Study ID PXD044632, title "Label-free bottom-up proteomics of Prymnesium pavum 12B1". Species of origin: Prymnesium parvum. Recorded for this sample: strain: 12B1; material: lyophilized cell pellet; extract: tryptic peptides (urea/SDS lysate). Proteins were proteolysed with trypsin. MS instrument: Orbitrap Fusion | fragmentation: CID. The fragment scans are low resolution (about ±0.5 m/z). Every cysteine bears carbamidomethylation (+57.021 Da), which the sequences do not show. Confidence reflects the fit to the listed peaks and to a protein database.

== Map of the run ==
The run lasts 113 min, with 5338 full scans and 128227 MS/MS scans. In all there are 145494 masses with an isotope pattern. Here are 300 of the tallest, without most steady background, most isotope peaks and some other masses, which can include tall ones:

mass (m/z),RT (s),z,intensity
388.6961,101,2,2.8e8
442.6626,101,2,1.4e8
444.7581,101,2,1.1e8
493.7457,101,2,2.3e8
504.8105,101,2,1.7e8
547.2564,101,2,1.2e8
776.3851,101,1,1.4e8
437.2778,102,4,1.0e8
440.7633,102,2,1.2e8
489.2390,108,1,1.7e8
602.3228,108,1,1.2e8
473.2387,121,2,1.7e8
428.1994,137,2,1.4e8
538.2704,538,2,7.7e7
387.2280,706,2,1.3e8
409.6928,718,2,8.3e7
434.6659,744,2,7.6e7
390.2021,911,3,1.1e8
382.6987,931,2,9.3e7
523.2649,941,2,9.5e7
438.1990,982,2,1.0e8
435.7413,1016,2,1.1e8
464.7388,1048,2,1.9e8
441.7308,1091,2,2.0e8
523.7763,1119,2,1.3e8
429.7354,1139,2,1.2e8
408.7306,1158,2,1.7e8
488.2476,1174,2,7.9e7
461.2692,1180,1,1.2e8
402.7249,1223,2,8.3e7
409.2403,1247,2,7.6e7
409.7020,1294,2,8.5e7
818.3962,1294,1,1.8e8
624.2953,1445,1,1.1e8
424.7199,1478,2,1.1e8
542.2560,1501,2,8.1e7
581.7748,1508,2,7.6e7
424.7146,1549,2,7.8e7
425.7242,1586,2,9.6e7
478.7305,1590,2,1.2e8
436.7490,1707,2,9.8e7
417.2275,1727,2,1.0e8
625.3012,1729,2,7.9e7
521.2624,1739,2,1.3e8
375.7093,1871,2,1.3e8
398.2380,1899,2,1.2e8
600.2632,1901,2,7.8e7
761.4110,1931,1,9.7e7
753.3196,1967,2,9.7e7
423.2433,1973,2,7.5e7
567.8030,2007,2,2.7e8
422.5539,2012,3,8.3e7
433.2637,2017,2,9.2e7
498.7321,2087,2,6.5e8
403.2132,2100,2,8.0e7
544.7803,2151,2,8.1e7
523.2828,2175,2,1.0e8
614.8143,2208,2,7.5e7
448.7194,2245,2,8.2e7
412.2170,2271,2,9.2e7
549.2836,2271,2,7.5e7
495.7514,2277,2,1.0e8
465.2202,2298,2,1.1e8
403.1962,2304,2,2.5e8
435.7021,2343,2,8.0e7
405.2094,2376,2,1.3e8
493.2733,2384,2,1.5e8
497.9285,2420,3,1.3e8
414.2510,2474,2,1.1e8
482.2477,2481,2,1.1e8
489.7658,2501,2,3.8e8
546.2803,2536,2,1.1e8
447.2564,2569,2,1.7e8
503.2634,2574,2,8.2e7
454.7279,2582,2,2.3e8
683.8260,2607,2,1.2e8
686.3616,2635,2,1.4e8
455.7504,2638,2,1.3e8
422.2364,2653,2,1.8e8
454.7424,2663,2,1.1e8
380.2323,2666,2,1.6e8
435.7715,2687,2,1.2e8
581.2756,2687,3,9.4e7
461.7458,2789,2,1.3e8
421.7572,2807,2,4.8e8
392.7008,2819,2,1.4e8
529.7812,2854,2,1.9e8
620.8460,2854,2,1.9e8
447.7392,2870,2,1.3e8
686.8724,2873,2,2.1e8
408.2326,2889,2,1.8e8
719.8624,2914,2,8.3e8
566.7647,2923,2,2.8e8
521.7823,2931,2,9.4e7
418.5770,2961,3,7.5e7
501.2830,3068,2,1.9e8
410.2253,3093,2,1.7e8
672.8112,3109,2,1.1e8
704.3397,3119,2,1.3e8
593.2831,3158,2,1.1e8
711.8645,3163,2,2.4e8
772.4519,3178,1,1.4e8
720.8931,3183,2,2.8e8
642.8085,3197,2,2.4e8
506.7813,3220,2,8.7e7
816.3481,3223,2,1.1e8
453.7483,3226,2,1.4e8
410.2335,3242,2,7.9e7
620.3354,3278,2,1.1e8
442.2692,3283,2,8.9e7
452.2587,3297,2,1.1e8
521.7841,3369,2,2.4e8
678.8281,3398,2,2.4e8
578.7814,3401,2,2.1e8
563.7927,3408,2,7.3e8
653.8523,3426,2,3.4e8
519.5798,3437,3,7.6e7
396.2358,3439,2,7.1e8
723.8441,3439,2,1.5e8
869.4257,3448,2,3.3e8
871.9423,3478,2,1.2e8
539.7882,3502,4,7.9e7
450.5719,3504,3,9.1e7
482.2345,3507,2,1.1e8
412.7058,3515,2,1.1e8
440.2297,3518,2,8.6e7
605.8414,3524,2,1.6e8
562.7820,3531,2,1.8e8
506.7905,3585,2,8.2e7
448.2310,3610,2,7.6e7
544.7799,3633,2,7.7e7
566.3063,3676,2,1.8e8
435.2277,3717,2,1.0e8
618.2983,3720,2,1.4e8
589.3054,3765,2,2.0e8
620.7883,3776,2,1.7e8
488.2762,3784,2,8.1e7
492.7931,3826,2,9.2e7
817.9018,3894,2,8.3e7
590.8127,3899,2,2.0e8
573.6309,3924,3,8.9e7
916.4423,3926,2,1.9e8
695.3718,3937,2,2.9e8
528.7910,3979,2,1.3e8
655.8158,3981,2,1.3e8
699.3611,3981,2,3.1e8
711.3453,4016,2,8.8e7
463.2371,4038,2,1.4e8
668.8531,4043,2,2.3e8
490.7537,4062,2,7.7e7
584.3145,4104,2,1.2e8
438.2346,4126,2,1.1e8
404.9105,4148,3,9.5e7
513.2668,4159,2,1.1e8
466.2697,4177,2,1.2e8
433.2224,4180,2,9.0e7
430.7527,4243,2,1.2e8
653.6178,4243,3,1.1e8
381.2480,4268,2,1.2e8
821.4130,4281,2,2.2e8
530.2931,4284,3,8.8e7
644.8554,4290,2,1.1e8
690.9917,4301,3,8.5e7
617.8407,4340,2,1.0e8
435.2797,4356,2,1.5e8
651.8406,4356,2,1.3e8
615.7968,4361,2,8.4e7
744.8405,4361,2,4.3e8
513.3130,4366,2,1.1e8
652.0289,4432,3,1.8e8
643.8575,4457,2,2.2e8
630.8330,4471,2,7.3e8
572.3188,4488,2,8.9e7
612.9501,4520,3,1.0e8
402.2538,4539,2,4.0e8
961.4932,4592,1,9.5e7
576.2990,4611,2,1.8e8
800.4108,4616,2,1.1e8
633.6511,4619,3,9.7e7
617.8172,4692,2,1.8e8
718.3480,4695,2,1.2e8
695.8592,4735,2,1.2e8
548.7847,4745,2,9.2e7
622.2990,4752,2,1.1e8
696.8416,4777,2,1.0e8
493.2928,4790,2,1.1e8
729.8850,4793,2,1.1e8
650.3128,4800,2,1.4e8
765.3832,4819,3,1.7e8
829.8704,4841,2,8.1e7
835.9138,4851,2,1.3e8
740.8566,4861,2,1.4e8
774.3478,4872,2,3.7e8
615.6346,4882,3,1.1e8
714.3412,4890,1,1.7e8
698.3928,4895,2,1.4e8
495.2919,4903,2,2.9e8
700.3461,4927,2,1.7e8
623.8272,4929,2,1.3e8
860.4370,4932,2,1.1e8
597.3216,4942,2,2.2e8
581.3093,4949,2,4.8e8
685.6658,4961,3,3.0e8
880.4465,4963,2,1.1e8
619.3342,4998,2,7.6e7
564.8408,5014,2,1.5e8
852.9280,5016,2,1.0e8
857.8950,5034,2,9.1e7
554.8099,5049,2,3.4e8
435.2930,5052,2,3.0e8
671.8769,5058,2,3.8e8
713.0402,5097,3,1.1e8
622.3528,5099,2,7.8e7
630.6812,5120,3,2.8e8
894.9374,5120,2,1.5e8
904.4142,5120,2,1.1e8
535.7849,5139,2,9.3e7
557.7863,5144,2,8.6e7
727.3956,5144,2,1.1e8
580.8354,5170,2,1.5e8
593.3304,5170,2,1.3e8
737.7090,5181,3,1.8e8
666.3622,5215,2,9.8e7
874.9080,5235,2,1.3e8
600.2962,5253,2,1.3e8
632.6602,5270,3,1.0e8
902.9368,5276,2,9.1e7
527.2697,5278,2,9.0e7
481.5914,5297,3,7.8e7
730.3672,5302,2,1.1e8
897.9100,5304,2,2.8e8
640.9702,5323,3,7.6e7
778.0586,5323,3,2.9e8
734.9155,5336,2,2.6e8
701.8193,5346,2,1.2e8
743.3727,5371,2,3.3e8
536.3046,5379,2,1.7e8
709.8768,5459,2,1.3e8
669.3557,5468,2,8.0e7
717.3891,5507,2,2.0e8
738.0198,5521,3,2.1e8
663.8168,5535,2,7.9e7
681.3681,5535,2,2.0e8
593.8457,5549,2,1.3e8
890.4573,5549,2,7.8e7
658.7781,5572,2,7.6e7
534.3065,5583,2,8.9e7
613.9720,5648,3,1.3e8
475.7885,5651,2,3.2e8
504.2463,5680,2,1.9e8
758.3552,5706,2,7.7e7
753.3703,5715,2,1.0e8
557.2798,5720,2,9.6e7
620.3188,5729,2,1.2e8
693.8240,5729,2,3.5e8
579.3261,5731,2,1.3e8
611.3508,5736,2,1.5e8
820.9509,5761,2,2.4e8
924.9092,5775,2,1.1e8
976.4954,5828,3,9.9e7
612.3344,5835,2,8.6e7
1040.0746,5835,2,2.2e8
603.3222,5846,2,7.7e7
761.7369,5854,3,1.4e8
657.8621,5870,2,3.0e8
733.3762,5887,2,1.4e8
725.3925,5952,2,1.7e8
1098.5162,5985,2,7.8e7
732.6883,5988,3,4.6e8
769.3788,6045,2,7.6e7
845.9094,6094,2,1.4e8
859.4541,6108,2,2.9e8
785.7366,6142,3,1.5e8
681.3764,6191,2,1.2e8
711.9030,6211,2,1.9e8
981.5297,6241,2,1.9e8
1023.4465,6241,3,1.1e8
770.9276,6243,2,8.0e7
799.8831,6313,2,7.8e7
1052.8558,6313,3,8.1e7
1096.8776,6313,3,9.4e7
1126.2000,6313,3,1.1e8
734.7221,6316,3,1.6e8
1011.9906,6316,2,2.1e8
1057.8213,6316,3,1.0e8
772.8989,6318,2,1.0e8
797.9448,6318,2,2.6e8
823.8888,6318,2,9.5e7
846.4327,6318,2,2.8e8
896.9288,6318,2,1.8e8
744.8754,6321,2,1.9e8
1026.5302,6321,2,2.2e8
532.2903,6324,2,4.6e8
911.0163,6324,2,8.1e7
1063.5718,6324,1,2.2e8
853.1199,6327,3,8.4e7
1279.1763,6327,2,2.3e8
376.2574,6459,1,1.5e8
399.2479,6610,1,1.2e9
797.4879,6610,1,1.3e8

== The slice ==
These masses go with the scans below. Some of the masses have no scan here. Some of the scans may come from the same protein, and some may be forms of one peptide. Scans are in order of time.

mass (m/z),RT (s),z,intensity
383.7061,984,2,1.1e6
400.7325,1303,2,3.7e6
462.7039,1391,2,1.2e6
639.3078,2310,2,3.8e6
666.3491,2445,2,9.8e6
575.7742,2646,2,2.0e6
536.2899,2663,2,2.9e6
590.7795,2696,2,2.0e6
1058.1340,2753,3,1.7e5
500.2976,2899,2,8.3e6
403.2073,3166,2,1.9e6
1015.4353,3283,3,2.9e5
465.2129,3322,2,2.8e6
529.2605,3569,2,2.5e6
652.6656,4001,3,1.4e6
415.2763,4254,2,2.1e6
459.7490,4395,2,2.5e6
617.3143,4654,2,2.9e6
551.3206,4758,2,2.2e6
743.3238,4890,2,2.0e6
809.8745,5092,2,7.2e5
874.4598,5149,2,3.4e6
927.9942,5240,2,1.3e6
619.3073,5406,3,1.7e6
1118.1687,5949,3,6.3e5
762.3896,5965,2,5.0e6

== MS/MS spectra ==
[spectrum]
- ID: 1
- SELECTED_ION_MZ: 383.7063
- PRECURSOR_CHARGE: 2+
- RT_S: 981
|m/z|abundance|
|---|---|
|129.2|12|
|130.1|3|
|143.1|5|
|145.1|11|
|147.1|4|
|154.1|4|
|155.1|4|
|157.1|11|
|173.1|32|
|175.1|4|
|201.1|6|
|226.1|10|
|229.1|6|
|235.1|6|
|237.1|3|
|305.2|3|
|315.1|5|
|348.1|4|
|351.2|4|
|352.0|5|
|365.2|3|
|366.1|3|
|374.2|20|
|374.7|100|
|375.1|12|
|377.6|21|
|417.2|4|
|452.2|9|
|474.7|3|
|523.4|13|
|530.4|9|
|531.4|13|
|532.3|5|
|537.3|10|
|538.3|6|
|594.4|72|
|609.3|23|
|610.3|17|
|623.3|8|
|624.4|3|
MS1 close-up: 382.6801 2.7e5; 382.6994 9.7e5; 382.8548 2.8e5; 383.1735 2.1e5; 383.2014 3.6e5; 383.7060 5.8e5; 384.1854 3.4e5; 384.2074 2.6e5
Hits:
1) ATAAASFK: 99%
Protein: Ornithine aminotransferase (AB1Y20_020943, A0AB34JKV2)
Labelled peaks: 129.2 y1-H2O, 145.1 a2, 147.1 y1, 155.1 b2-H2O, 173.1 b2, 226.1 b3-H2O, 315.1 b4, 348.1 y7^2, 374.7 parent-H2O^2, 452.2 y4, 523.4 y5, 594.4 y6

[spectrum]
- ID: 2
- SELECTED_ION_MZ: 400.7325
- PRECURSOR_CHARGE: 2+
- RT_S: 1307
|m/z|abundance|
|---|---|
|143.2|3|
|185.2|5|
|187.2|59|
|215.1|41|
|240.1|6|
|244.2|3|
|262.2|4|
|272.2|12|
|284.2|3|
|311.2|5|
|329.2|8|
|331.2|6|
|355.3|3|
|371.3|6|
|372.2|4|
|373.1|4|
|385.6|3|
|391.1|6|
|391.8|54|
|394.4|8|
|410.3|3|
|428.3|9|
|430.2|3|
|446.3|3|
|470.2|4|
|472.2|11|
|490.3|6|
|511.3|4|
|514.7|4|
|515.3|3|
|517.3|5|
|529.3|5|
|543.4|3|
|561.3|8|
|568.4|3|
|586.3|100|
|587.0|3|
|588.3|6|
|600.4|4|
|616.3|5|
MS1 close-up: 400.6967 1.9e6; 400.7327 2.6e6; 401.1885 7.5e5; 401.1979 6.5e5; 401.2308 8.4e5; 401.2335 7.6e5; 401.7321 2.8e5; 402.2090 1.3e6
Hits:
1) TINTVPR: 90%
Protein: Pyruvate kinase (AB1Y20_006567, A0AB34IXT3)
Labelled peaks: 187.2 a2, 215.1 b2, 272.2 y2, 311.2 b3-H2O, 329.2 b3, 371.3 y3, 391.8 parent-H2O^2, 430.2 b4, 472.2 y4, 511.3 b5-H2O, 529.3 b5, 568.4 y5-H2O, 586.3 y5

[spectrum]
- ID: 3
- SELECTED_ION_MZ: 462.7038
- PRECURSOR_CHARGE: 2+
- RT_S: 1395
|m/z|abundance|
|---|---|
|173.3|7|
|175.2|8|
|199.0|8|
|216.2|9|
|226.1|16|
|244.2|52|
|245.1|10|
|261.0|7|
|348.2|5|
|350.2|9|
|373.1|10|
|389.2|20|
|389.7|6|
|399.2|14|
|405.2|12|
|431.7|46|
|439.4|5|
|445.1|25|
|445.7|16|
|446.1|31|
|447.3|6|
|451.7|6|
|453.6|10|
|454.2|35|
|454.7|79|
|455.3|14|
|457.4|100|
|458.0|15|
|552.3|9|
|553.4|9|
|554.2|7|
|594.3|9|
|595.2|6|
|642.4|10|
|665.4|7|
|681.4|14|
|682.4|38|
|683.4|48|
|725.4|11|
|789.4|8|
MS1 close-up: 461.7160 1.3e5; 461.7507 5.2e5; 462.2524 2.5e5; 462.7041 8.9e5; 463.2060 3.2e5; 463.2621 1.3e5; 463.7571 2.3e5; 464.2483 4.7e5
Hits:
1) NEEFTER: 95%
Protein: GYF domain-containing protein (AB1Y20_016682, A0AB34IDI7)
Labelled peaks: 175.2 y1, 216.2 a2, 226.1 b2-H2O, 244.2 b2, 373.1 b3, 405.2 y3, 454.2 parent-H2O^2, 454.7 parent-NH3^2, 552.3 y4, 681.4 y5

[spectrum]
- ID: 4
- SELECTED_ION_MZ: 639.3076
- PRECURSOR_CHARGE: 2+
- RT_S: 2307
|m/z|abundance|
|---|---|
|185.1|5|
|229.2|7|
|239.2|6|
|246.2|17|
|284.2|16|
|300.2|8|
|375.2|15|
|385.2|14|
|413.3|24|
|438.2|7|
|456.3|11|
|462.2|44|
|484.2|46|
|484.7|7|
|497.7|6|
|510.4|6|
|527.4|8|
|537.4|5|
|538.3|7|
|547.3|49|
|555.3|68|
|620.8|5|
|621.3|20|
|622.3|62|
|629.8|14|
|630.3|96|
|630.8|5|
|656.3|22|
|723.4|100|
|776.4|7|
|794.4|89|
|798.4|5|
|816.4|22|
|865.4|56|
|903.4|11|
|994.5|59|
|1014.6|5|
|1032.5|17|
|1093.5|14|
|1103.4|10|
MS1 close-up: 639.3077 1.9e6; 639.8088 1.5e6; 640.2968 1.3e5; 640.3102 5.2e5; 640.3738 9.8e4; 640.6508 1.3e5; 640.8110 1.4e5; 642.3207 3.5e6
Hits:
1) ALVEAATCSEAR: 99%
Protein: Pyruvate kinase (AB1Y20_006567, A0AB34IXT3)
Labelled peaks: 185.1 b2, 229.2 y2-NH3, 246.2 y2, 284.2 b3, 375.2 y3, 385.2 a4, 413.3 b4, 456.3 a5, 462.2 y4, 484.2 b5, 497.7 y9^2, 527.4 a6, 537.4 b6-H2O, 547.3 y10^2, 555.3 b6, 622.3 y5, 630.3 parent-H2O^2, 656.3 b7, 723.4 y6, 776.4 y7-H2O, 794.4 y7, 798.4 b8-H2O, 816.4 b8, 865.4 y8, 903.4 b9, 994.5 y9, 1014.6 b10-H2O, 1032.5 b10, 1093.5 y10, 1103.4 b11

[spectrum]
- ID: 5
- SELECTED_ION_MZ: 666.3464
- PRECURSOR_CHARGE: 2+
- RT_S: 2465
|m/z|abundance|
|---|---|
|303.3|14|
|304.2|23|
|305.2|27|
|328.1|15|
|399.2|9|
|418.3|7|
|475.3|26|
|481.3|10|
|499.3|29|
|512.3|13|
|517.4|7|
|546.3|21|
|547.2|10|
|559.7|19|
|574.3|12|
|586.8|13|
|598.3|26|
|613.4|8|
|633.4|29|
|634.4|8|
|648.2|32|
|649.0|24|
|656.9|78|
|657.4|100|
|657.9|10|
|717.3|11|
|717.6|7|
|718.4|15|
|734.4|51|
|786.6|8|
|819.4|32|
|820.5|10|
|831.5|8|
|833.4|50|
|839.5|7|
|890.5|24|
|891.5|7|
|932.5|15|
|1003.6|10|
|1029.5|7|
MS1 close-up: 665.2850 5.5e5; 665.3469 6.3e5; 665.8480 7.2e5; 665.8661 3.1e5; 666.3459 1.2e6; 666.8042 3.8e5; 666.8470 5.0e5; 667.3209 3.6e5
Hits:
1) LASQVVTSAGDAGR: 99%
Protein: C2 domain-containing protein (AB1Y20_008771, A0AB34IU58)
Labelled peaks: 303.3 y3, 418.3 y4, 475.3 y5, 481.3 b5-H2O, 499.3 b5, 546.3 y6, 547.2 y6 isotope, 574.3 y12^2, 598.3 b6, 633.4 y7, 634.4 y7 isotope, 657.4 parent-H2O^2, 717.3 y8-NH3, 734.4 y8, 786.6 b8, 833.4 y9, 839.5 b9-H2O, 932.5 y10, 1029.5 b11

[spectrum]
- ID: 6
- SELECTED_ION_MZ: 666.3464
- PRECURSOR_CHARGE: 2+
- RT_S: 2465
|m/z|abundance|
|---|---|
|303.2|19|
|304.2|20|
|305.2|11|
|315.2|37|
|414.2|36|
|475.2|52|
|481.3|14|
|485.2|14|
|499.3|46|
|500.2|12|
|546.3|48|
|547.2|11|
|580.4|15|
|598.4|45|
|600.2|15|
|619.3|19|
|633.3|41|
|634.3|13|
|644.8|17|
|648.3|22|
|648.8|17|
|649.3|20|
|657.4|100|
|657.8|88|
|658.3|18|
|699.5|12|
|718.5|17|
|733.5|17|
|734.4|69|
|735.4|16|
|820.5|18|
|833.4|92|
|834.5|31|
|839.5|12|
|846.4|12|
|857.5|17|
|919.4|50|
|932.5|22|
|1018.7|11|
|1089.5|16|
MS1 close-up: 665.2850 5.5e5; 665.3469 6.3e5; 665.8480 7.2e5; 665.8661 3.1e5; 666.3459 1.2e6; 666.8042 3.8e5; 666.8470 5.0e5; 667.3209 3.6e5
Same precursor as scan 5 and at about the same time. The peaks in common include that scan's b6, y3, y5, y6, y7, y8, y9 and y10.
Hits:
1) LASQVVTSAGDAGR: 99%
Protein: C2 domain-containing protein (AB1Y20_008771, A0AB34IU58)
Labelled peaks: 303.2 y3, 475.2 y5, 481.3 b5-H2O, 499.3 b5, 500.2 b5 isotope, 546.3 y6, 547.2 y6 isotope, 580.4 b6-H2O, 598.4 b6, 633.3 y7, 634.3 y7 isotope, 657.4 parent-H2O^2, 699.5 b7, 734.4 y8, 735.4 y8 isotope, 833.4 y9, 834.5 y9 isotope, 839.5 b9-H2O, 857.5 b9, 932.5 y10

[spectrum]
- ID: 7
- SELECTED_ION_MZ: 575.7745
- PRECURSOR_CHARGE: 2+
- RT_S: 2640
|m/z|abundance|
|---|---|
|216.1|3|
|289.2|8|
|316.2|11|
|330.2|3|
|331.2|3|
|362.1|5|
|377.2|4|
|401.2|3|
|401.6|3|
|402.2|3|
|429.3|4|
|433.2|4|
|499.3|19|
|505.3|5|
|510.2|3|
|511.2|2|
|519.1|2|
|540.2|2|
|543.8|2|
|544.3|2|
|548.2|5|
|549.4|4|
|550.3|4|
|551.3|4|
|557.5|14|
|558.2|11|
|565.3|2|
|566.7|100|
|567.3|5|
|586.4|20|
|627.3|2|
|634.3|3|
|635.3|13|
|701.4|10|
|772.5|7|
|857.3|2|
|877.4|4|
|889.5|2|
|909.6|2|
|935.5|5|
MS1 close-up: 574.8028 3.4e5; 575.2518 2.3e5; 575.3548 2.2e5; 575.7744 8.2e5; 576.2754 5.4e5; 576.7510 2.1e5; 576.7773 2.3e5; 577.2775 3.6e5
Hits:
1) QSYADSPLGGR: 99%
Protein: Pyruvate kinase (AB1Y20_006567, A0AB34IXT3)
Labelled peaks: 216.1 b2, 289.2 y3, 362.1 b3-NH3, 433.2 b4-NH3, 499.3 y5, 548.2 b5-NH3, 565.3 b5, 566.7 parent-H2O^2, 586.4 y6, 634.3 b6-H2O, 635.3 b6-NH3, 701.4 y7, 772.5 y8, 935.5 y9

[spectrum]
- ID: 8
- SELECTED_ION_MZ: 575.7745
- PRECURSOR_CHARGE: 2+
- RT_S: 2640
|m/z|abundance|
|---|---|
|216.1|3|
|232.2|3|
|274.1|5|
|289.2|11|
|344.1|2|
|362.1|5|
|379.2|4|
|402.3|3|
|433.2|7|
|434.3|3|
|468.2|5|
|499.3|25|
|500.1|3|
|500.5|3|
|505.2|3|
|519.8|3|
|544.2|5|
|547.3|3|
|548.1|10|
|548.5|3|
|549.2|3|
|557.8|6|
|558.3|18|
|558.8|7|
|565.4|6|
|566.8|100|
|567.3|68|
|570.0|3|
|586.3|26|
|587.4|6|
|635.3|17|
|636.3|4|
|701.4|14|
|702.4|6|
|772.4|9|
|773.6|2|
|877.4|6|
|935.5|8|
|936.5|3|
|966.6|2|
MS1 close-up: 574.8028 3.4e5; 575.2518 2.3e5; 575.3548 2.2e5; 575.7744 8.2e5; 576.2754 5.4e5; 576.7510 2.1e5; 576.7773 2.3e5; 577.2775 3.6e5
Same precursor as scan 7 and at about the same time. Shared peaks include that scan's b2, b5, y3, y5, y6, y7, y8 and y9.
Hits:
1) QSYADSPLGGR: 99%
Protein: Pyruvate kinase (AB1Y20_006567, A0AB34IXT3)
Labelled peaks: 216.1 b2, 232.2 y2, 289.2 y3, 362.1 b3-NH3, 379.2 b3, 402.3 y4, 433.2 b4-NH3, 468.2 y9^2, 499.3 y5, 500.1 y5 isotope, 547.3 b5-H2O, 548.1 b5-NH3, 565.4 b5, 566.8 parent-H2O^2, 586.3 y6, 587.4 y6 isotope, 635.3 b6-NH3, 636.3 b6-NH3 isotope, 701.4 y7, 702.4 y7 isotope, 772.4 y8, 773.6 y8 isotope, 935.5 y9, 936.5 y9 isotope

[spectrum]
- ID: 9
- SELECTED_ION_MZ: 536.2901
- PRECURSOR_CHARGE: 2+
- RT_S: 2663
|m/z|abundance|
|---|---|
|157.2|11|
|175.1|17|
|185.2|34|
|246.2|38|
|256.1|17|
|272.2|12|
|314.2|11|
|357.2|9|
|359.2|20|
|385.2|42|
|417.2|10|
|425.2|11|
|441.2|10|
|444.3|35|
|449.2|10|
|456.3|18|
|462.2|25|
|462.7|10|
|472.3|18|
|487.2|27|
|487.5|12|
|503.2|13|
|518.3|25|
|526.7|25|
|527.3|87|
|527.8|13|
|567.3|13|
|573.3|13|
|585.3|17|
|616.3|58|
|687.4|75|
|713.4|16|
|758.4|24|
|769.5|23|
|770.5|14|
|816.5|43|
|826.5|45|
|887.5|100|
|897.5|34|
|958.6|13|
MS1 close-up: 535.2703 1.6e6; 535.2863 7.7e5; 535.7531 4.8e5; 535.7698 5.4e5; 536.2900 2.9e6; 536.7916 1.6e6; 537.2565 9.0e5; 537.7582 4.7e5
Hits:
1) LAAEAEQLAR: 99%
Protein: GYF domain-containing protein (AB1Y20_016682, A0AB34IDI7)
Labelled peaks: 157.2 a2, 175.1 y1, 185.2 b2, 246.2 y2, 256.1 b3, 357.2 a4, 359.2 y3, 385.2 b4, 444.3 y8^2, 456.3 b5, 487.5 y4, 527.3 parent-H2O^2, 567.3 b6-H2O, 585.3 b6, 616.3 y5, 687.4 y6, 713.4 b7, 816.5 y7, 826.5 b8, 887.5 y8, 897.5 b9, 958.6 y9

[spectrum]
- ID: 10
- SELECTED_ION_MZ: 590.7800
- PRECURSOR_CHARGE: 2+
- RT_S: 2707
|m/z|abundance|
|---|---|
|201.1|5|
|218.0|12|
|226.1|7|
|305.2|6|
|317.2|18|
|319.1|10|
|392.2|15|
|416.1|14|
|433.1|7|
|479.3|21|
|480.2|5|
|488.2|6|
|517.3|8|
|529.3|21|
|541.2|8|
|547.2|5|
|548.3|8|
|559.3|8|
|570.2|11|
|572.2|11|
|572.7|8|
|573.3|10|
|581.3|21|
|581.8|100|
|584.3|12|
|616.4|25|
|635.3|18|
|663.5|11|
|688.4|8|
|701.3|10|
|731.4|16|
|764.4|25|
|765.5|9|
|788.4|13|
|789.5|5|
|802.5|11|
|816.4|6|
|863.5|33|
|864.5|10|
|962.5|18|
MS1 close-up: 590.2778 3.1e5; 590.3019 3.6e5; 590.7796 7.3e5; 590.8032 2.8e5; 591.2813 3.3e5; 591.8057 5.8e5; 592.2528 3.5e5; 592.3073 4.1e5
Hits:
1) QSYADSPLSGR: 99%
Protein: Pyruvate kinase (AB1Y20_006567, A0AB34IXT3)
Labelled peaks: 319.1 y3, 433.1 b4-NH3, 529.3 y5, 547.2 b5-H2O, 548.3 b5-NH3, 581.8 parent-H2O^2, 616.4 y6, 635.3 b6-NH3, 731.4 y7, 802.5 y8

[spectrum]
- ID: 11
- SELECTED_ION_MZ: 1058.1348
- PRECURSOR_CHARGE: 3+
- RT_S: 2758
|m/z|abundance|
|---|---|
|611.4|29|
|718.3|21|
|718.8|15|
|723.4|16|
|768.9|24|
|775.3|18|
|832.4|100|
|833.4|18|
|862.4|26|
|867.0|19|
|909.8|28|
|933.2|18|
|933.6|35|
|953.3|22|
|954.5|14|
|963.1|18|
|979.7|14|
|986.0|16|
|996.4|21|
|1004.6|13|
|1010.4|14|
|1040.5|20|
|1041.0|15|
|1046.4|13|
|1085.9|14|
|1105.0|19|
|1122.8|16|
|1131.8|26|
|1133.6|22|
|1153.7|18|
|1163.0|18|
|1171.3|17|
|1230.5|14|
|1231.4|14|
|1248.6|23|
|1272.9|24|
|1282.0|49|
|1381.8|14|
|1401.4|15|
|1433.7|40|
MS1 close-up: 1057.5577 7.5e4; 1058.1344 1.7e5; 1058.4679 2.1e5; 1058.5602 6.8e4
Hits:
1) KNGTPLPNTGATDGGAGETGGADEATGGGGDDQAR: 90%
Protein: C2 domain-containing protein (AB1Y20_008771, A0AB34IU58)
Labelled peaks: 611.4 b6, 718.3 y7, 775.3 y8, 832.4 y9, 833.4 y9 isotope, 933.6 y10, 963.1 b22^2, 1004.6 y11, 1133.6 y12, 1171.3 b26^2, 1230.5 y13-H2O, 1248.6 y13, 1282.0 y29^2, 1381.8 b15, 1433.7 y16

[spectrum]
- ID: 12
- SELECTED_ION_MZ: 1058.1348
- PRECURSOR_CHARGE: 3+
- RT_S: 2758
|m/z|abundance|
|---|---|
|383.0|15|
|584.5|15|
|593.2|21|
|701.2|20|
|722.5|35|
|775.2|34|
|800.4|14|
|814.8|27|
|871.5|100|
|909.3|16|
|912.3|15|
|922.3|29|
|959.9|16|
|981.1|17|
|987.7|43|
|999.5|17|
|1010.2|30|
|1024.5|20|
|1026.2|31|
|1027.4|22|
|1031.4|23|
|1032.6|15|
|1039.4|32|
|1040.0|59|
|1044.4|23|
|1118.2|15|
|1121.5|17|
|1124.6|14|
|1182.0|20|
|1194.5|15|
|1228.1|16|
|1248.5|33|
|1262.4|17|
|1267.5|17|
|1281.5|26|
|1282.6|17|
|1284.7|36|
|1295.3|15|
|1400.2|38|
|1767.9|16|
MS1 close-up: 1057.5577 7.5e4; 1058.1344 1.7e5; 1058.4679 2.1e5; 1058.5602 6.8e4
The same precursor as scan 11 and at about the same time. The peaks in common include that scan's y8, y13 and y29^2.
Hits:
1) KNGTPLPNTGATDGGAGETGGADEATGGGGDDQAR: 60%
Protein: C2 domain-containing protein (AB1Y20_008771, A0AB34IU58), if the peptide is right
Labelled peaks: 701.2 y7-NH3, 775.2 y8, 1124.6 a12, 1228.1 b28^2, 1248.5 y13, 1267.5 b13, 1281.5 y29^2, 1284.7 b30^2, 1400.2 b32^2

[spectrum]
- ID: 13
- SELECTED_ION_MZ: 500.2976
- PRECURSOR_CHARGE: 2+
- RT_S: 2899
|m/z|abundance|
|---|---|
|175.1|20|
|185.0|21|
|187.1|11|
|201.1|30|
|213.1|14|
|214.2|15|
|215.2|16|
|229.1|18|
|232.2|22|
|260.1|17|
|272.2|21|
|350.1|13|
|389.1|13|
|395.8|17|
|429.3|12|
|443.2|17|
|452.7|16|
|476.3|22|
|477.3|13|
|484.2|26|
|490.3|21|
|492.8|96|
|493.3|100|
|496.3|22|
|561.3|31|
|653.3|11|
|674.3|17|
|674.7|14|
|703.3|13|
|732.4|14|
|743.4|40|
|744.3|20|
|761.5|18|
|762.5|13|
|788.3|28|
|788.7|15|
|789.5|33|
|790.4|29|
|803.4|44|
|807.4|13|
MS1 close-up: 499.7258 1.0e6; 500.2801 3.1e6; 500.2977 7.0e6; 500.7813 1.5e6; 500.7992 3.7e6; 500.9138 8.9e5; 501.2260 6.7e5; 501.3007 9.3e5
Hits: no confident match

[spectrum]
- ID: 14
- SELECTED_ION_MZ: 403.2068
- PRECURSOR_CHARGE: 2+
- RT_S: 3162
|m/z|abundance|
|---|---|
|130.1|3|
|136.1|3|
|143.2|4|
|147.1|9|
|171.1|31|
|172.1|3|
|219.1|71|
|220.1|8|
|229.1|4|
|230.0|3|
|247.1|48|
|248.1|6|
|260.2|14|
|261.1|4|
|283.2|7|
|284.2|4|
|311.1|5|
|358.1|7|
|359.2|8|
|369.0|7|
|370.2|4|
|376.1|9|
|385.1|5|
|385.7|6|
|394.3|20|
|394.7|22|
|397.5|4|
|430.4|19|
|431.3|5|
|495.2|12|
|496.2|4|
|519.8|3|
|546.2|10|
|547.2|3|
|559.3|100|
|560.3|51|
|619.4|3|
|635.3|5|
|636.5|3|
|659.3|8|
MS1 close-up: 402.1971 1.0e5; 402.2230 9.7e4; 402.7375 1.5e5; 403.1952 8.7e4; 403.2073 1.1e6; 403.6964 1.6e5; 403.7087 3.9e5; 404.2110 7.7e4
Hits:
1) DMEAVLK: 99%
Protein: Pyruvate kinase (AB1Y20_006567, A0AB34IXT3)
Labelled peaks: 130.1 y1-NH3, 147.1 y1, 219.1 a2, 229.1 b2-H2O, 247.1 b2, 260.2 y2, 358.1 b3-H2O, 359.2 y3, 376.1 b3, 394.3 parent-H2O^2, 430.4 y4, 431.3 y4 isotope, 546.2 b5, 547.2 b5 isotope, 559.3 y5, 659.3 b6

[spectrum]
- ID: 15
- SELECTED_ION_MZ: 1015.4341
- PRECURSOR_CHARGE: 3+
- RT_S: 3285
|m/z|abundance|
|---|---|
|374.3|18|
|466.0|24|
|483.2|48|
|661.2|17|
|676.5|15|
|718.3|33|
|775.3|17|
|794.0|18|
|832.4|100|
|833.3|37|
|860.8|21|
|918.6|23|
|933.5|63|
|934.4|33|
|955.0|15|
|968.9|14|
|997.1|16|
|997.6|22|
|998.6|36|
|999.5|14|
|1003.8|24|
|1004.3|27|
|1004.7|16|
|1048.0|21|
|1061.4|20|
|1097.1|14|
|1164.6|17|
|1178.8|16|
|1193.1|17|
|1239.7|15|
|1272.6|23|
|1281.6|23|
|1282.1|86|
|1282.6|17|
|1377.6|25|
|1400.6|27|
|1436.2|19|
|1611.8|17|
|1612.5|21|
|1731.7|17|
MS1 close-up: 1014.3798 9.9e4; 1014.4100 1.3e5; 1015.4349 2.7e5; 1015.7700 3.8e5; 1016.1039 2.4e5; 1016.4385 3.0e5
Compared with scan 11, the neutral mass is about 128.10 Da lighter. Shared peaks include scan 11's y7, y8, y9, y10 and y29^2. Shifted by that mass: scan 11's b6 to 483.2 (b5 here).
Hits:
1) NGTPLPNTGATDGGAGETGGADEATGGGGDDQAR: 90%
Protein: C2 domain-containing protein (AB1Y20_008771, A0AB34IU58)
Labelled peaks: 374.3 y3, 483.2 b5, 661.2 y6, 676.5 b7-H2O, 718.3 y7, 775.3 y8, 832.4 y9, 833.3 y9 isotope, 860.8 y19^2, 933.5 y10, 934.4 y10 isotope, 1061.4 y24^2, 1097.1 y25^2, 1272.6 y29-H2O^2, 1281.6 y29^2, 1377.6 y31-H2O^2, 1611.8 b18

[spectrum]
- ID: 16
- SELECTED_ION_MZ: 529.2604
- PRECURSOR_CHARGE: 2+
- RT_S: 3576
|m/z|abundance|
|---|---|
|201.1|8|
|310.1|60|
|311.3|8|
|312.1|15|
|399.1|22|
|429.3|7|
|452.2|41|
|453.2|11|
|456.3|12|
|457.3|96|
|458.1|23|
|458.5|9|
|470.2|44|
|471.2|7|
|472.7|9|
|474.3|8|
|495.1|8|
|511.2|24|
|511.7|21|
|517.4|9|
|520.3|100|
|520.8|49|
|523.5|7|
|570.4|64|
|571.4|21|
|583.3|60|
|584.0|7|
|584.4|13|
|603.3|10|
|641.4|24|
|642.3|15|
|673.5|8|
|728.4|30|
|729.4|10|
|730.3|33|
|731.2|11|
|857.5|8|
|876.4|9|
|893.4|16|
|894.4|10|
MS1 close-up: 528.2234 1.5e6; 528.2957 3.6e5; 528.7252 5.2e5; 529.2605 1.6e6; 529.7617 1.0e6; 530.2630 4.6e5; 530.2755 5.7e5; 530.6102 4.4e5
Hits:
1) EAESALFYK: 99%
Protein: Pyruvate kinase (AB1Y20_006567, A0AB34IXT3)
Labelled peaks: 201.1 b2, 310.1 y2, 312.1 b3-H2O, 399.1 b4-H2O, 429.3 y7^2, 457.3 y3, 470.2 b5-H2O, 520.3 parent-H2O^2, 570.4 y4, 571.4 y4 isotope, 583.3 b6-H2O, 641.4 y5, 728.4 y6, 729.4 y6 isotope, 730.3 b7-H2O, 731.2 b7-H2O isotope, 857.5 y7, 893.4 b8-H2O, 894.4 b8-H2O isotope

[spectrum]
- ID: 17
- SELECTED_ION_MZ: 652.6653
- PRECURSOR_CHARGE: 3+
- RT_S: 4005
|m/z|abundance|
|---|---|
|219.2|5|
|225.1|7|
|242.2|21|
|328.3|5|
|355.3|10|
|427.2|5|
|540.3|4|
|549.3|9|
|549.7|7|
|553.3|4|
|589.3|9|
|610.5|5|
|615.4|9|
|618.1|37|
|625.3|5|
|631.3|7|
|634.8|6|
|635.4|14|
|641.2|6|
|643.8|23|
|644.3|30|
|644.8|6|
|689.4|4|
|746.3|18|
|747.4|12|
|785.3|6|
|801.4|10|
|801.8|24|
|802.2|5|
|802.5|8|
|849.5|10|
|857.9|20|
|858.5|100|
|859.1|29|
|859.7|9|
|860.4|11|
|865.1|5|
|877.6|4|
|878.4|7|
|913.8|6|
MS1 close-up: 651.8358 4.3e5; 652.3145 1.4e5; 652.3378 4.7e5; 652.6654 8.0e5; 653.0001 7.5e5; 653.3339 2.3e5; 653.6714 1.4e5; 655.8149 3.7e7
Hits:
1) LQLGKPEESDLDQDQLK: 90%
Protein: C2 domain-containing protein (AB1Y20_008771, A0AB34IU58)
Labelled peaks: 225.1 b2-NH3, 242.2 b2, 355.3 b3, 540.3 b5, 549.3 b10^2, 615.4 y16^3, 631.3 y5, 746.3 y6, 801.8 y14^2, 857.9 y15^2, 878.4 b8-NH3

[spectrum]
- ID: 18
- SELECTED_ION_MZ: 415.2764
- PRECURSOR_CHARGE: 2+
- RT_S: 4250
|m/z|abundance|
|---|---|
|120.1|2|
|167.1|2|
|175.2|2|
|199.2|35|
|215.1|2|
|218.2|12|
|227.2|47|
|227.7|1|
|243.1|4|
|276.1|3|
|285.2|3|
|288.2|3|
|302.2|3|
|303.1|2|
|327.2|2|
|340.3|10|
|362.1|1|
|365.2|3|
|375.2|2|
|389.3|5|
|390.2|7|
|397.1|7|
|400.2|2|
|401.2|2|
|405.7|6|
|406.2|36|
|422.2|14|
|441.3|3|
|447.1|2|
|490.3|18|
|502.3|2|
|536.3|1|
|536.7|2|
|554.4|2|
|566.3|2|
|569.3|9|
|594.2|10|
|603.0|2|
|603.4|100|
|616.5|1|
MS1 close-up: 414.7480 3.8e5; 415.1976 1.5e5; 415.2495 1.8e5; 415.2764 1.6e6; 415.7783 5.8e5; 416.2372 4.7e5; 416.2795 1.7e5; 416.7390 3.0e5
Hits:
1) LIITLTR: 98%
Protein: Pyruvate kinase (AB1Y20_006567, A0AB34IXT3)
Labelled peaks: 175.2 y1, 199.2 a2, 227.2 b2, 276.1 y2, 340.3 b3, 389.3 y3, 406.2 parent-H2O^2, 441.3 b4, 490.3 y4, 554.4 b5, 603.4 y5

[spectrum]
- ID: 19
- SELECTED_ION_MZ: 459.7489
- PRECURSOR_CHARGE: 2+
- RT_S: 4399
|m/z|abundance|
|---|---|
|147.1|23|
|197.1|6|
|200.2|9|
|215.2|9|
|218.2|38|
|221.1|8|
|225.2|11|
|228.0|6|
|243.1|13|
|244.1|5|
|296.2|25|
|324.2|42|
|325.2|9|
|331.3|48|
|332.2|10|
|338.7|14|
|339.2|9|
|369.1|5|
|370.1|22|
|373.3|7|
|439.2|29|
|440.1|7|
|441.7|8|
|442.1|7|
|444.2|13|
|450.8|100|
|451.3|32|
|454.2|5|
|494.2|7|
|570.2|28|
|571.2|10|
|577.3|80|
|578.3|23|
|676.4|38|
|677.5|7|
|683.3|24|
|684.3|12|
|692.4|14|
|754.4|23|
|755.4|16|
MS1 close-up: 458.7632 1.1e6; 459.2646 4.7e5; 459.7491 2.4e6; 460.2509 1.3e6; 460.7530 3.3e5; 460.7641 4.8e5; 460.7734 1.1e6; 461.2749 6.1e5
Hits:
1) ELVDMLAK: 99%
Protein: Pyruvate kinase (AB1Y20_006567, A0AB34IXT3)
Labelled peaks: 147.1 y1, 200.2 y2-H2O, 215.2 a2, 218.2 y2, 225.2 b2-H2O, 243.1 b2, 324.2 b3-H2O, 331.3 y3, 338.7 y6^2, 439.2 b4-H2O, 440.1 b4-H2O isotope, 450.8 parent-H2O^2, 570.2 b5-H2O, 571.2 b5-H2O isotope, 577.3 y5, 578.3 y5 isotope, 676.4 y6, 677.5 y6 isotope, 683.3 b6-H2O, 684.3 b6-H2O isotope, 754.4 b7-H2O

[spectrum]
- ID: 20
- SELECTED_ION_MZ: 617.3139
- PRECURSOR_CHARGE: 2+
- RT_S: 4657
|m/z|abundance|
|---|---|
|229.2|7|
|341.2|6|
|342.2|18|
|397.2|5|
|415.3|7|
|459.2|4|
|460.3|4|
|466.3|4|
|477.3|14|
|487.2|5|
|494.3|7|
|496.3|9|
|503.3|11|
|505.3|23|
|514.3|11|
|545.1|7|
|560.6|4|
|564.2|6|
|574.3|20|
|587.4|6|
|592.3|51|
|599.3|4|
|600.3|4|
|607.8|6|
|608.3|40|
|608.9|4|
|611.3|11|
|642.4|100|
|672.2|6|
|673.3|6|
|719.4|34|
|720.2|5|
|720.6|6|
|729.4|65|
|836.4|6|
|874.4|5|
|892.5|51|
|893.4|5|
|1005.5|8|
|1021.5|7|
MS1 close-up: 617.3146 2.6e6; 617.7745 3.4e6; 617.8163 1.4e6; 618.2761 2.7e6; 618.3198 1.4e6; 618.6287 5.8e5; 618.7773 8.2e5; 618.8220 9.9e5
Hits:
1) LDIYSPPAAMR: 99%
Protein: Pyruvate kinase (AB1Y20_006567, A0AB34IXT3)
Labelled peaks: 229.2 b2, 342.2 b3, 477.3 a4, 487.2 b4-H2O, 503.3 y9^2, 505.3 b4, 574.3 b5-H2O, 592.3 b5, 608.3 parent-H2O^2, 642.4 y6, 729.4 y7, 874.4 y8-H2O, 892.5 y8, 893.4 y8 isotope, 1005.5 y9

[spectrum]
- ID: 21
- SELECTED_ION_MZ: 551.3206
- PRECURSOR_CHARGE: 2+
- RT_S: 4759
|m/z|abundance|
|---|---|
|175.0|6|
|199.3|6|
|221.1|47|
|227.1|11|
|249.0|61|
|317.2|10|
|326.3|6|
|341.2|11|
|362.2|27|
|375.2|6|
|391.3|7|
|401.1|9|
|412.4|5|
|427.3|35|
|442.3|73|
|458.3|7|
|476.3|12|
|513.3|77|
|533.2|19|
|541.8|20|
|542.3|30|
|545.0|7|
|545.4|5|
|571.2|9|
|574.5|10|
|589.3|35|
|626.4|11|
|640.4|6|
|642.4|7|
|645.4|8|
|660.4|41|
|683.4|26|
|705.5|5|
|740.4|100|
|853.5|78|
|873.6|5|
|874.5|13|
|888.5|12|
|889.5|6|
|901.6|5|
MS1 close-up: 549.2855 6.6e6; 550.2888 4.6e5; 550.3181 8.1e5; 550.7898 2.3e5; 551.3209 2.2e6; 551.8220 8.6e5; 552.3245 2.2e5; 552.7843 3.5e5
Hits:
1) TFIGGLAPAVR: 99%
Protein: C2 domain-containing protein (AB1Y20_008771, A0AB34IU58)
Labelled peaks: 221.1 a2, 249.0 b2, 362.2 b3, 391.3 a4, 401.1 b4-H2O, 427.3 y9^2, 442.3 y4, 458.3 b5-H2O, 476.3 b5, 513.3 y5, 542.3 parent-H2O^2, 571.2 b6-H2O, 589.3 b6, 626.4 y6, 642.4 b7-H2O, 660.4 b7, 683.4 y7, 740.4 y8, 853.5 y9

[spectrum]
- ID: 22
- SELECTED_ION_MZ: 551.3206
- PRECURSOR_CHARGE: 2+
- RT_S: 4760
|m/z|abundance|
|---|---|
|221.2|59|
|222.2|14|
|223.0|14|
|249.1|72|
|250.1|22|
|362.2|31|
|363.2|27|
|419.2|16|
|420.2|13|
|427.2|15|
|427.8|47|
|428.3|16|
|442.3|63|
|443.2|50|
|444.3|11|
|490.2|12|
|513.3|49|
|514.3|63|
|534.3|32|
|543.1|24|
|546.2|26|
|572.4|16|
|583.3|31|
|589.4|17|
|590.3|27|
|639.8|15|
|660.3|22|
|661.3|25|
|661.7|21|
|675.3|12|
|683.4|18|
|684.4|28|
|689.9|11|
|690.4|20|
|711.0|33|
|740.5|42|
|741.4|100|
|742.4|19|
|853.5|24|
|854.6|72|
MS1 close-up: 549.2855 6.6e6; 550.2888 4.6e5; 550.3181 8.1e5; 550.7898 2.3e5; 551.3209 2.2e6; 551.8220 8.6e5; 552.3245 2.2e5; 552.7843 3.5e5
Same precursor as scan 21 and at about the same time. Shared peaks include that scan's b6, b7, y4, y5, y7, y8, y9 and y9^2.
Hits:
1) TFIGGLAPAVR: 99%
Protein: C2 domain-containing protein (AB1Y20_008771, A0AB34IU58)
Labelled peaks: 221.2 a2, 249.1 b2, 362.2 b3, 419.2 b4, 427.8 y9^2, 442.3 y4, 513.3 y5, 589.4 b6, 660.3 b7, 683.4 y7, 740.5 y8, 853.5 y9

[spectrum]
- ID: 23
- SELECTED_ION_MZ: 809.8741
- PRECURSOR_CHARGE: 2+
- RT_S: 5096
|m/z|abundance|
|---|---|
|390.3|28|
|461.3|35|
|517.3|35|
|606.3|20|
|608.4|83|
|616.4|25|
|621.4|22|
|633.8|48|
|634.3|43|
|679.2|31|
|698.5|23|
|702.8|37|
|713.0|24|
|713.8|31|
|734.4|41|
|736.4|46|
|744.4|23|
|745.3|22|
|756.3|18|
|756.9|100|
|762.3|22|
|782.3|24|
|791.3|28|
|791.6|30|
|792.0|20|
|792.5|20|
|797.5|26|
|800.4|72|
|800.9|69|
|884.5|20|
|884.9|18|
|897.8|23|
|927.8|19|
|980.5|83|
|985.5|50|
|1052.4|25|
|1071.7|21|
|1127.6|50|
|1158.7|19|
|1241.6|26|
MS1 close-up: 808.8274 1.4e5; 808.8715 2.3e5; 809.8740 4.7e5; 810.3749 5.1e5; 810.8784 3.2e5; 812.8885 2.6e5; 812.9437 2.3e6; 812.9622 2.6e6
Hits:
1) ITYNFDEGAFATNR: 99%
Protein: C2 domain-containing protein (AB1Y20_008771, A0AB34IU58)
Labelled peaks: 390.3 y3, 461.3 y4, 608.4 y5, 621.4 b5-H2O, 679.2 y6, 702.8 y12^2, 736.4 y7, 744.4 y13-H2O^2, 800.4 parent-H2O^2, 980.5 y9, 1127.6 y10, 1158.7 b10, 1241.6 y11

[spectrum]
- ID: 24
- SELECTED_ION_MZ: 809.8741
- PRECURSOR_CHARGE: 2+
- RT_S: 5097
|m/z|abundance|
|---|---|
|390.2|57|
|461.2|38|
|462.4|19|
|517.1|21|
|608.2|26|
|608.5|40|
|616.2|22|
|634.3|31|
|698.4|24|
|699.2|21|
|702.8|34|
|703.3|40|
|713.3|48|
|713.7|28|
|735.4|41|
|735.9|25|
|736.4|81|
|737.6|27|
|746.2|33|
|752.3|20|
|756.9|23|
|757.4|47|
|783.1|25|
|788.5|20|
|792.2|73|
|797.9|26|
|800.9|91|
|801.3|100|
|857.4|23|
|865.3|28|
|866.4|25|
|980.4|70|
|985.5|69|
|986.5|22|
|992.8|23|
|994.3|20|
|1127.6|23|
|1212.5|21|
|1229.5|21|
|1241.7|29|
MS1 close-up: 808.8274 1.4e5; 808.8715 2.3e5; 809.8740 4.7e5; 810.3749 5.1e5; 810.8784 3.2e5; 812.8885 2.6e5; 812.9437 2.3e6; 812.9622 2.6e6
Same precursor as scan 23 and at about the same time. The peaks in common include that scan's y3, y4, y5, y7, y9, y10, y11 and y12^2.
Hits:
1) ITYNFDEGAFATNR: 99%
Protein: C2 domain-containing protein (AB1Y20_008771, A0AB34IU58)
Labelled peaks: 390.2 y3, 461.2 y4, 608.5 y5, 703.3 y12^2, 736.4 y7, 800.9 parent-H2O^2, 865.3 y8 or b7-H2O, 980.4 y9, 994.3 b9-NH3, 1127.6 y10, 1212.5 b11-NH3, 1229.5 b11, 1241.7 y11

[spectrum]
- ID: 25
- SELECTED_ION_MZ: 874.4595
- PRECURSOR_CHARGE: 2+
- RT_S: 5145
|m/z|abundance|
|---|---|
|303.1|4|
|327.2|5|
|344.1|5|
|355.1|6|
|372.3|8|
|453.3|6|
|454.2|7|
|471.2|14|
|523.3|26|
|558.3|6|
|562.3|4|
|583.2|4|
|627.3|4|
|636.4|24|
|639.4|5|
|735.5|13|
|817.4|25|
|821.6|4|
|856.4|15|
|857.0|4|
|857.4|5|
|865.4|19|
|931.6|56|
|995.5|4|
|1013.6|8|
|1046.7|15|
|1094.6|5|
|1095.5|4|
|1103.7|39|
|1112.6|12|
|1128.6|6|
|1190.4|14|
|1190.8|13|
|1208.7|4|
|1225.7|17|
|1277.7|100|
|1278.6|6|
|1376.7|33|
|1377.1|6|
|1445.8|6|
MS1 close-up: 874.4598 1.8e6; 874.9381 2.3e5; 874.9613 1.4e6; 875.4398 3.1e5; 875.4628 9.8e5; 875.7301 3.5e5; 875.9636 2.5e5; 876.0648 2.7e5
Hits:
1) SNGLVSSGDPVVLGYGVK: 99%
Protein: Pyruvate kinase (AB1Y20_006567, A0AB34IXT3)
Labelled peaks: 303.1 y3, 344.1 a4, 355.1 b4-NH3, 372.3 b4, 453.3 b5-H2O, 454.2 b5-NH3, 471.2 b5, 523.3 y5, 558.3 b6, 627.3 b7-H2O, 636.4 y6, 639.4 y13^2, 735.5 y7, 817.4 b9, 865.4 parent-H2O^2, 931.6 y9, 995.5 b11-H2O, 1013.6 b11, 1046.7 y10, 1094.6 b12-H2O, 1103.7 y11, 1112.6 b12, 1190.8 y12, 1208.7 b13-NH3, 1225.7 b13, 1277.7 y13, 1278.6 y13 isotope, 1376.7 y14, 1445.8 b15

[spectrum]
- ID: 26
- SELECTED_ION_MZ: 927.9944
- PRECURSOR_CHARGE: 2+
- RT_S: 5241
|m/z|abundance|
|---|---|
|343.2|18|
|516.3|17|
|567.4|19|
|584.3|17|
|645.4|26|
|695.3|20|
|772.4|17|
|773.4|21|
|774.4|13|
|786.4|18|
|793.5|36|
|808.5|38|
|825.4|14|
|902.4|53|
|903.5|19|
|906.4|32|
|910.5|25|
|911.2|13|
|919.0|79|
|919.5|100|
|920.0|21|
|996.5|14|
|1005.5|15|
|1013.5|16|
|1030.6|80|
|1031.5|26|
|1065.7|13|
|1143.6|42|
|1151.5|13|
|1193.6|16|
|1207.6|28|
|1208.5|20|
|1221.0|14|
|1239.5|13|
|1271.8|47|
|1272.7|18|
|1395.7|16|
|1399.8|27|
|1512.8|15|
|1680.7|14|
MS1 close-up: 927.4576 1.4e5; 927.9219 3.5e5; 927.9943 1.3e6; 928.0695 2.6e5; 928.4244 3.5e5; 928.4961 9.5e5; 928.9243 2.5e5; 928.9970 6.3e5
Hits:
1) QLTLQQIQEQEELVR: 99%
Protein: GYF domain-containing protein (AB1Y20_016682, A0AB34IDI7)
Labelled peaks: 343.2 b3, 516.3 y4, 567.4 b5-NH3, 584.3 b5, 645.4 y5, 695.3 b6-NH3, 773.4 y6, 774.4 y6 isotope, 808.5 b7-NH3, 825.4 b7, 902.4 y7, 903.5 y7 isotope, 919.5 parent-H2O^2, 1013.5 y8-NH3, 1030.6 y8, 1031.5 y8 isotope, 1143.6 y9, 1193.6 b10-NH3, 1271.8 y10, 1272.7 y10 isotope, 1399.8 y11, 1512.8 y12

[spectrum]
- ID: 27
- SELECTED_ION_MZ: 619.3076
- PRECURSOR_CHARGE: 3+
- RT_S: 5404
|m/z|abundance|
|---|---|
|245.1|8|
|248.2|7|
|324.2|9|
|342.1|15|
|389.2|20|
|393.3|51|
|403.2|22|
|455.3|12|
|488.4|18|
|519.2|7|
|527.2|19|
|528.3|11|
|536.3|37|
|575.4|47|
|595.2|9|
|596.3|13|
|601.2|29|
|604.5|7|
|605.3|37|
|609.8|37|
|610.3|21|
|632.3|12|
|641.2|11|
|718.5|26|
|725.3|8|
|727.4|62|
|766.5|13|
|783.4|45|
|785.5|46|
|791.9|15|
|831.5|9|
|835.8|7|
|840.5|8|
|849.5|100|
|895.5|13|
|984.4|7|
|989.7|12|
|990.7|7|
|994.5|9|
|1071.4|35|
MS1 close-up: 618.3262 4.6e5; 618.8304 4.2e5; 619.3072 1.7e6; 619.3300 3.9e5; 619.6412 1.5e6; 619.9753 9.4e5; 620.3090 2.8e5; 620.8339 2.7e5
Hits:
1) SADEPADHFTPLSVLTR: 90%
Protein: GYF domain-containing protein (AB1Y20_016682, A0AB34IDI7)
Labelled peaks: 245.1 y4^2, 389.2 y3, 393.3 y7^2, 403.2 b4, 488.4 y4, 527.2 b10-H2O^2, 536.3 b10^2, 575.4 y5, 632.3 b12-H2O^2, 641.2 b12^2, 718.5 y13-H2O^2, 725.3 b14-H2O^2, 727.4 y13^2, 785.5 y7, 791.9 y14^2, 840.5 y15-H2O^2, 849.5 y15^2, 1071.4 b10

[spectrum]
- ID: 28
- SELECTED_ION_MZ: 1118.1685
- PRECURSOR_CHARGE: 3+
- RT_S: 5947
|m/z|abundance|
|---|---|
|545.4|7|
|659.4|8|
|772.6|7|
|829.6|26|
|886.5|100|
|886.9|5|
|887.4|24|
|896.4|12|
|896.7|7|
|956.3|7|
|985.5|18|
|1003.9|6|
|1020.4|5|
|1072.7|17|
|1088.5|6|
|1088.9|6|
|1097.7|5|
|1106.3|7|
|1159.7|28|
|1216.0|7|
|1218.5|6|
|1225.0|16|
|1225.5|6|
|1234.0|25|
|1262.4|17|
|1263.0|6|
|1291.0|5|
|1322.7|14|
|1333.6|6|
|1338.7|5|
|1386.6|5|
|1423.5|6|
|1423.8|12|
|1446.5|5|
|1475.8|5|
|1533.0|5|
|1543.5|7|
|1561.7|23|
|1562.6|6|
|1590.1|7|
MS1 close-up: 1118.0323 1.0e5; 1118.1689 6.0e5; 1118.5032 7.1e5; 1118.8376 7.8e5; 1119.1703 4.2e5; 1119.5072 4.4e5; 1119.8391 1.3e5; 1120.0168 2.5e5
Hits:
1) EVDPTVYHMMNEDPGDVTYSSVGGLNEQIR: 99%
Protein: AAA+ ATPase domain-containing protein (AB1Y20_019606, A0AB34JUY0)
Labelled peaks: 545.4 y4, 659.4 y5 or b11^2, 772.6 y6, 829.6 y7, 886.5 y8, 896.4 y17^2, 985.5 y9, 1003.9 y27^3, 1072.7 y10, 1088.5 b19-H2O^2, 1097.7 b19^2, 1159.7 y11, 1225.0 b22-H2O^2, 1234.0 b22^2, 1262.4 b23^2, 1291.0 b24^2, 1322.7 y12, 1338.7 b25-H2O^2, 1423.8 y13, 1446.5 b12, 1561.7 b13, 1562.6 b13 isotope

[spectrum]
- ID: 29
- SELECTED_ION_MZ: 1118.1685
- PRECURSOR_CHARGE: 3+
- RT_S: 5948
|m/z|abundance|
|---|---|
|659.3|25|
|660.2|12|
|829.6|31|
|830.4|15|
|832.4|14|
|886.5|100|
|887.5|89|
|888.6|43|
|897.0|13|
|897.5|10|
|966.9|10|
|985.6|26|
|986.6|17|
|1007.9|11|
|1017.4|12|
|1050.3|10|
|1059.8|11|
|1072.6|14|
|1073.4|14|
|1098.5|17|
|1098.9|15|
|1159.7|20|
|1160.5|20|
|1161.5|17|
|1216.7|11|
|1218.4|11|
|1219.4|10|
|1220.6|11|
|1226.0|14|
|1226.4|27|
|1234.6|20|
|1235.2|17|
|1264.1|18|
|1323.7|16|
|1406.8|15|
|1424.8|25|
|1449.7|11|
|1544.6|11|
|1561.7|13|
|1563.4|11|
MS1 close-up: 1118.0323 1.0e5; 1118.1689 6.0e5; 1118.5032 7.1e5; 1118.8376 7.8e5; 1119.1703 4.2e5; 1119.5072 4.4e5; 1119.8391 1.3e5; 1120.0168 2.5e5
The same precursor as scan 28 and at about the same time. Recurring here: scan 28's b13, y7, y8, y9, y10 and y11.
Hits:
1) EVDPTVYHMMNEDPGDVTYSSVGGLNEQIR: 60%
Protein: AAA+ ATPase domain-containing protein (AB1Y20_019606, A0AB34JUY0), if the peptide is right
Labelled peaks: 659.3 y5 or b11^2, 829.6 y7, 830.4 y7 isotope, 886.5 y8, 985.6 y9, 986.6 y9 isotope, 1072.6 y10, 1159.7 y11, 1544.6 b13-NH3, 1561.7 b13

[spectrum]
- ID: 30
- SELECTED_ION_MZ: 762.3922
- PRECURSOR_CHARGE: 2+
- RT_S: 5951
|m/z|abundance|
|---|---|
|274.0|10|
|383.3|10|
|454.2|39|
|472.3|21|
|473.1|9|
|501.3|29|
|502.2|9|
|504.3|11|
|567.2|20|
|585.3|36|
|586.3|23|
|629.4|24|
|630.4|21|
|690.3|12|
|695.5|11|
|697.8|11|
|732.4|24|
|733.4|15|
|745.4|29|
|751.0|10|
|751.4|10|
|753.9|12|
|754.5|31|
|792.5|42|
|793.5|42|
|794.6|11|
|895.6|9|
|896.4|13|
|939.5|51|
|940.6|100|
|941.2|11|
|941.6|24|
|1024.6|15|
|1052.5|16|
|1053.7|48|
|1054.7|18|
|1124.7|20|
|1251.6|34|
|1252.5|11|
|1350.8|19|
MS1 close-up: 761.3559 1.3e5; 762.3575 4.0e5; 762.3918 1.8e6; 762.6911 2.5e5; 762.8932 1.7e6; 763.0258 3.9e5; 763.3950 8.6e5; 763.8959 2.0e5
Hits:
1) EAEAAIFYQNLVR: 99%
Protein: Pyruvate kinase (AB1Y20_006567, A0AB34IXT3)
Labelled peaks: 454.2 b5-H2O, 472.3 b5, 501.3 y4, 502.2 y4 isotope, 585.3 b6, 629.4 y5, 732.4 b7, 733.4 b7 isotope, 792.5 y6, 895.6 b8, 939.5 y7, 1052.5 y8

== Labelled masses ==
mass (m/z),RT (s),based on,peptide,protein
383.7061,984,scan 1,ATAAASFK,Ornithine aminotransferase (A0AB34JKV2)
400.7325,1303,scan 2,TINTVPR,Pyruvate kinase (A0AB34IXT3)
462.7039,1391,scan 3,NEEFTER,GYF domain-containing protein (A0AB34IDI7)
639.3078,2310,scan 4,ALVEAATCSEAR,Pyruvate kinase (A0AB34IXT3)
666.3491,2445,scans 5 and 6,LASQVVTSAGDAGR,C2 domain-containing protein (A0AB34IU58)
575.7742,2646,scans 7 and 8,QSYADSPLGGR,Pyruvate kinase (A0AB34IXT3)
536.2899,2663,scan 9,LAAEAEQLAR,GYF domain-containing protein (A0AB34IDI7)
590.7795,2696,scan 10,QSYADSPLSGR,Pyruvate kinase (A0AB34IXT3)
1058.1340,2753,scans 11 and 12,KNGTPLPNTGATDGGAGETGGADEATGGGGDDQAR,C2 domain-containing protein (A0AB34IU58)
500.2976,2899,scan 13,unassigned,-
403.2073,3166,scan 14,DMEAVLK,Pyruvate kinase (A0AB34IXT3)
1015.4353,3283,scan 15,NGTPLPNTGATDGGAGETGGADEATGGGGDDQAR,C2 domain-containing protein (A0AB34IU58)
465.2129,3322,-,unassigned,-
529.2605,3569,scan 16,EAESALFYK,Pyruvate kinase (A0AB34IXT3)
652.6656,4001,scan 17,LQLGKPEESDLDQDQLK,C2 domain-containing protein (A0AB34IU58)
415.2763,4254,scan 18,LIITLTR,Pyruvate kinase (A0AB34IXT3)
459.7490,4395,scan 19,ELVDMLAK,Pyruvate kinase (A0AB34IXT3)
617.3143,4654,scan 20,LDIYSPPAAMR,Pyruvate kinase (A0AB34IXT3)
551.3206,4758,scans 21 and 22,TFIGGLAPAVR,C2 domain-containing protein (A0AB34IU58)
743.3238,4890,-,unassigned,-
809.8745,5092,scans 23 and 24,ITYNFDEGAFATNR,C2 domain-containing protein (A0AB34IU58)
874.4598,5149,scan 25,SNGLVSSGDPVVLGYGVK,Pyruvate kinase (A0AB34IXT3)
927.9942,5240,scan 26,QLTLQQIQEQEELVR,GYF domain-containing protein (A0AB34IDI7)
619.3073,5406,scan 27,SADEPADHFTPLSVLTR,GYF domain-containing protein (A0AB34IDI7)
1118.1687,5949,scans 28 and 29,EVDPTVYHMMNEDPGDVTYSSVGGLNEQIR,AAA+ ATPase domain-containing protein (A0AB34JUY0)
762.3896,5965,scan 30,EAEAAIFYQNLVR,Pyruvate kinase (A0AB34IXT3)

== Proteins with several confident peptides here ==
- Scans 2, 4, 7, 8, 10, 14, 16, 18, 19, 20, 25 and 30: 11 peptides of Pyruvate kinase (AB1Y20_006567, A0AB34IXT3). These scans cover residues 38-48, 98-108, 392-400, 550-564, 660-670, 954-973, 985-1003 and 1068-1085 of its 1100 residues.
- Scans 3, 9, 26 and 27: 4 peptides of GYF domain-containing protein (AB1Y20_016682, A0AB34IDI7). These scans cover residues 18-24, 198-214, 364-373 and 562-576 of its 818 residues.
- Scans 5, 6, 11, 15, 17, 21, 22, 23 and 24: 6 peptides of C2 domain-containing protein (AB1Y20_008771, A0AB34IU58). These scans cover residues 330-364, 801-811, 820-836, 1022-1035 and 1185-1198 of its 1378 residues. Scan 12 may belong here too.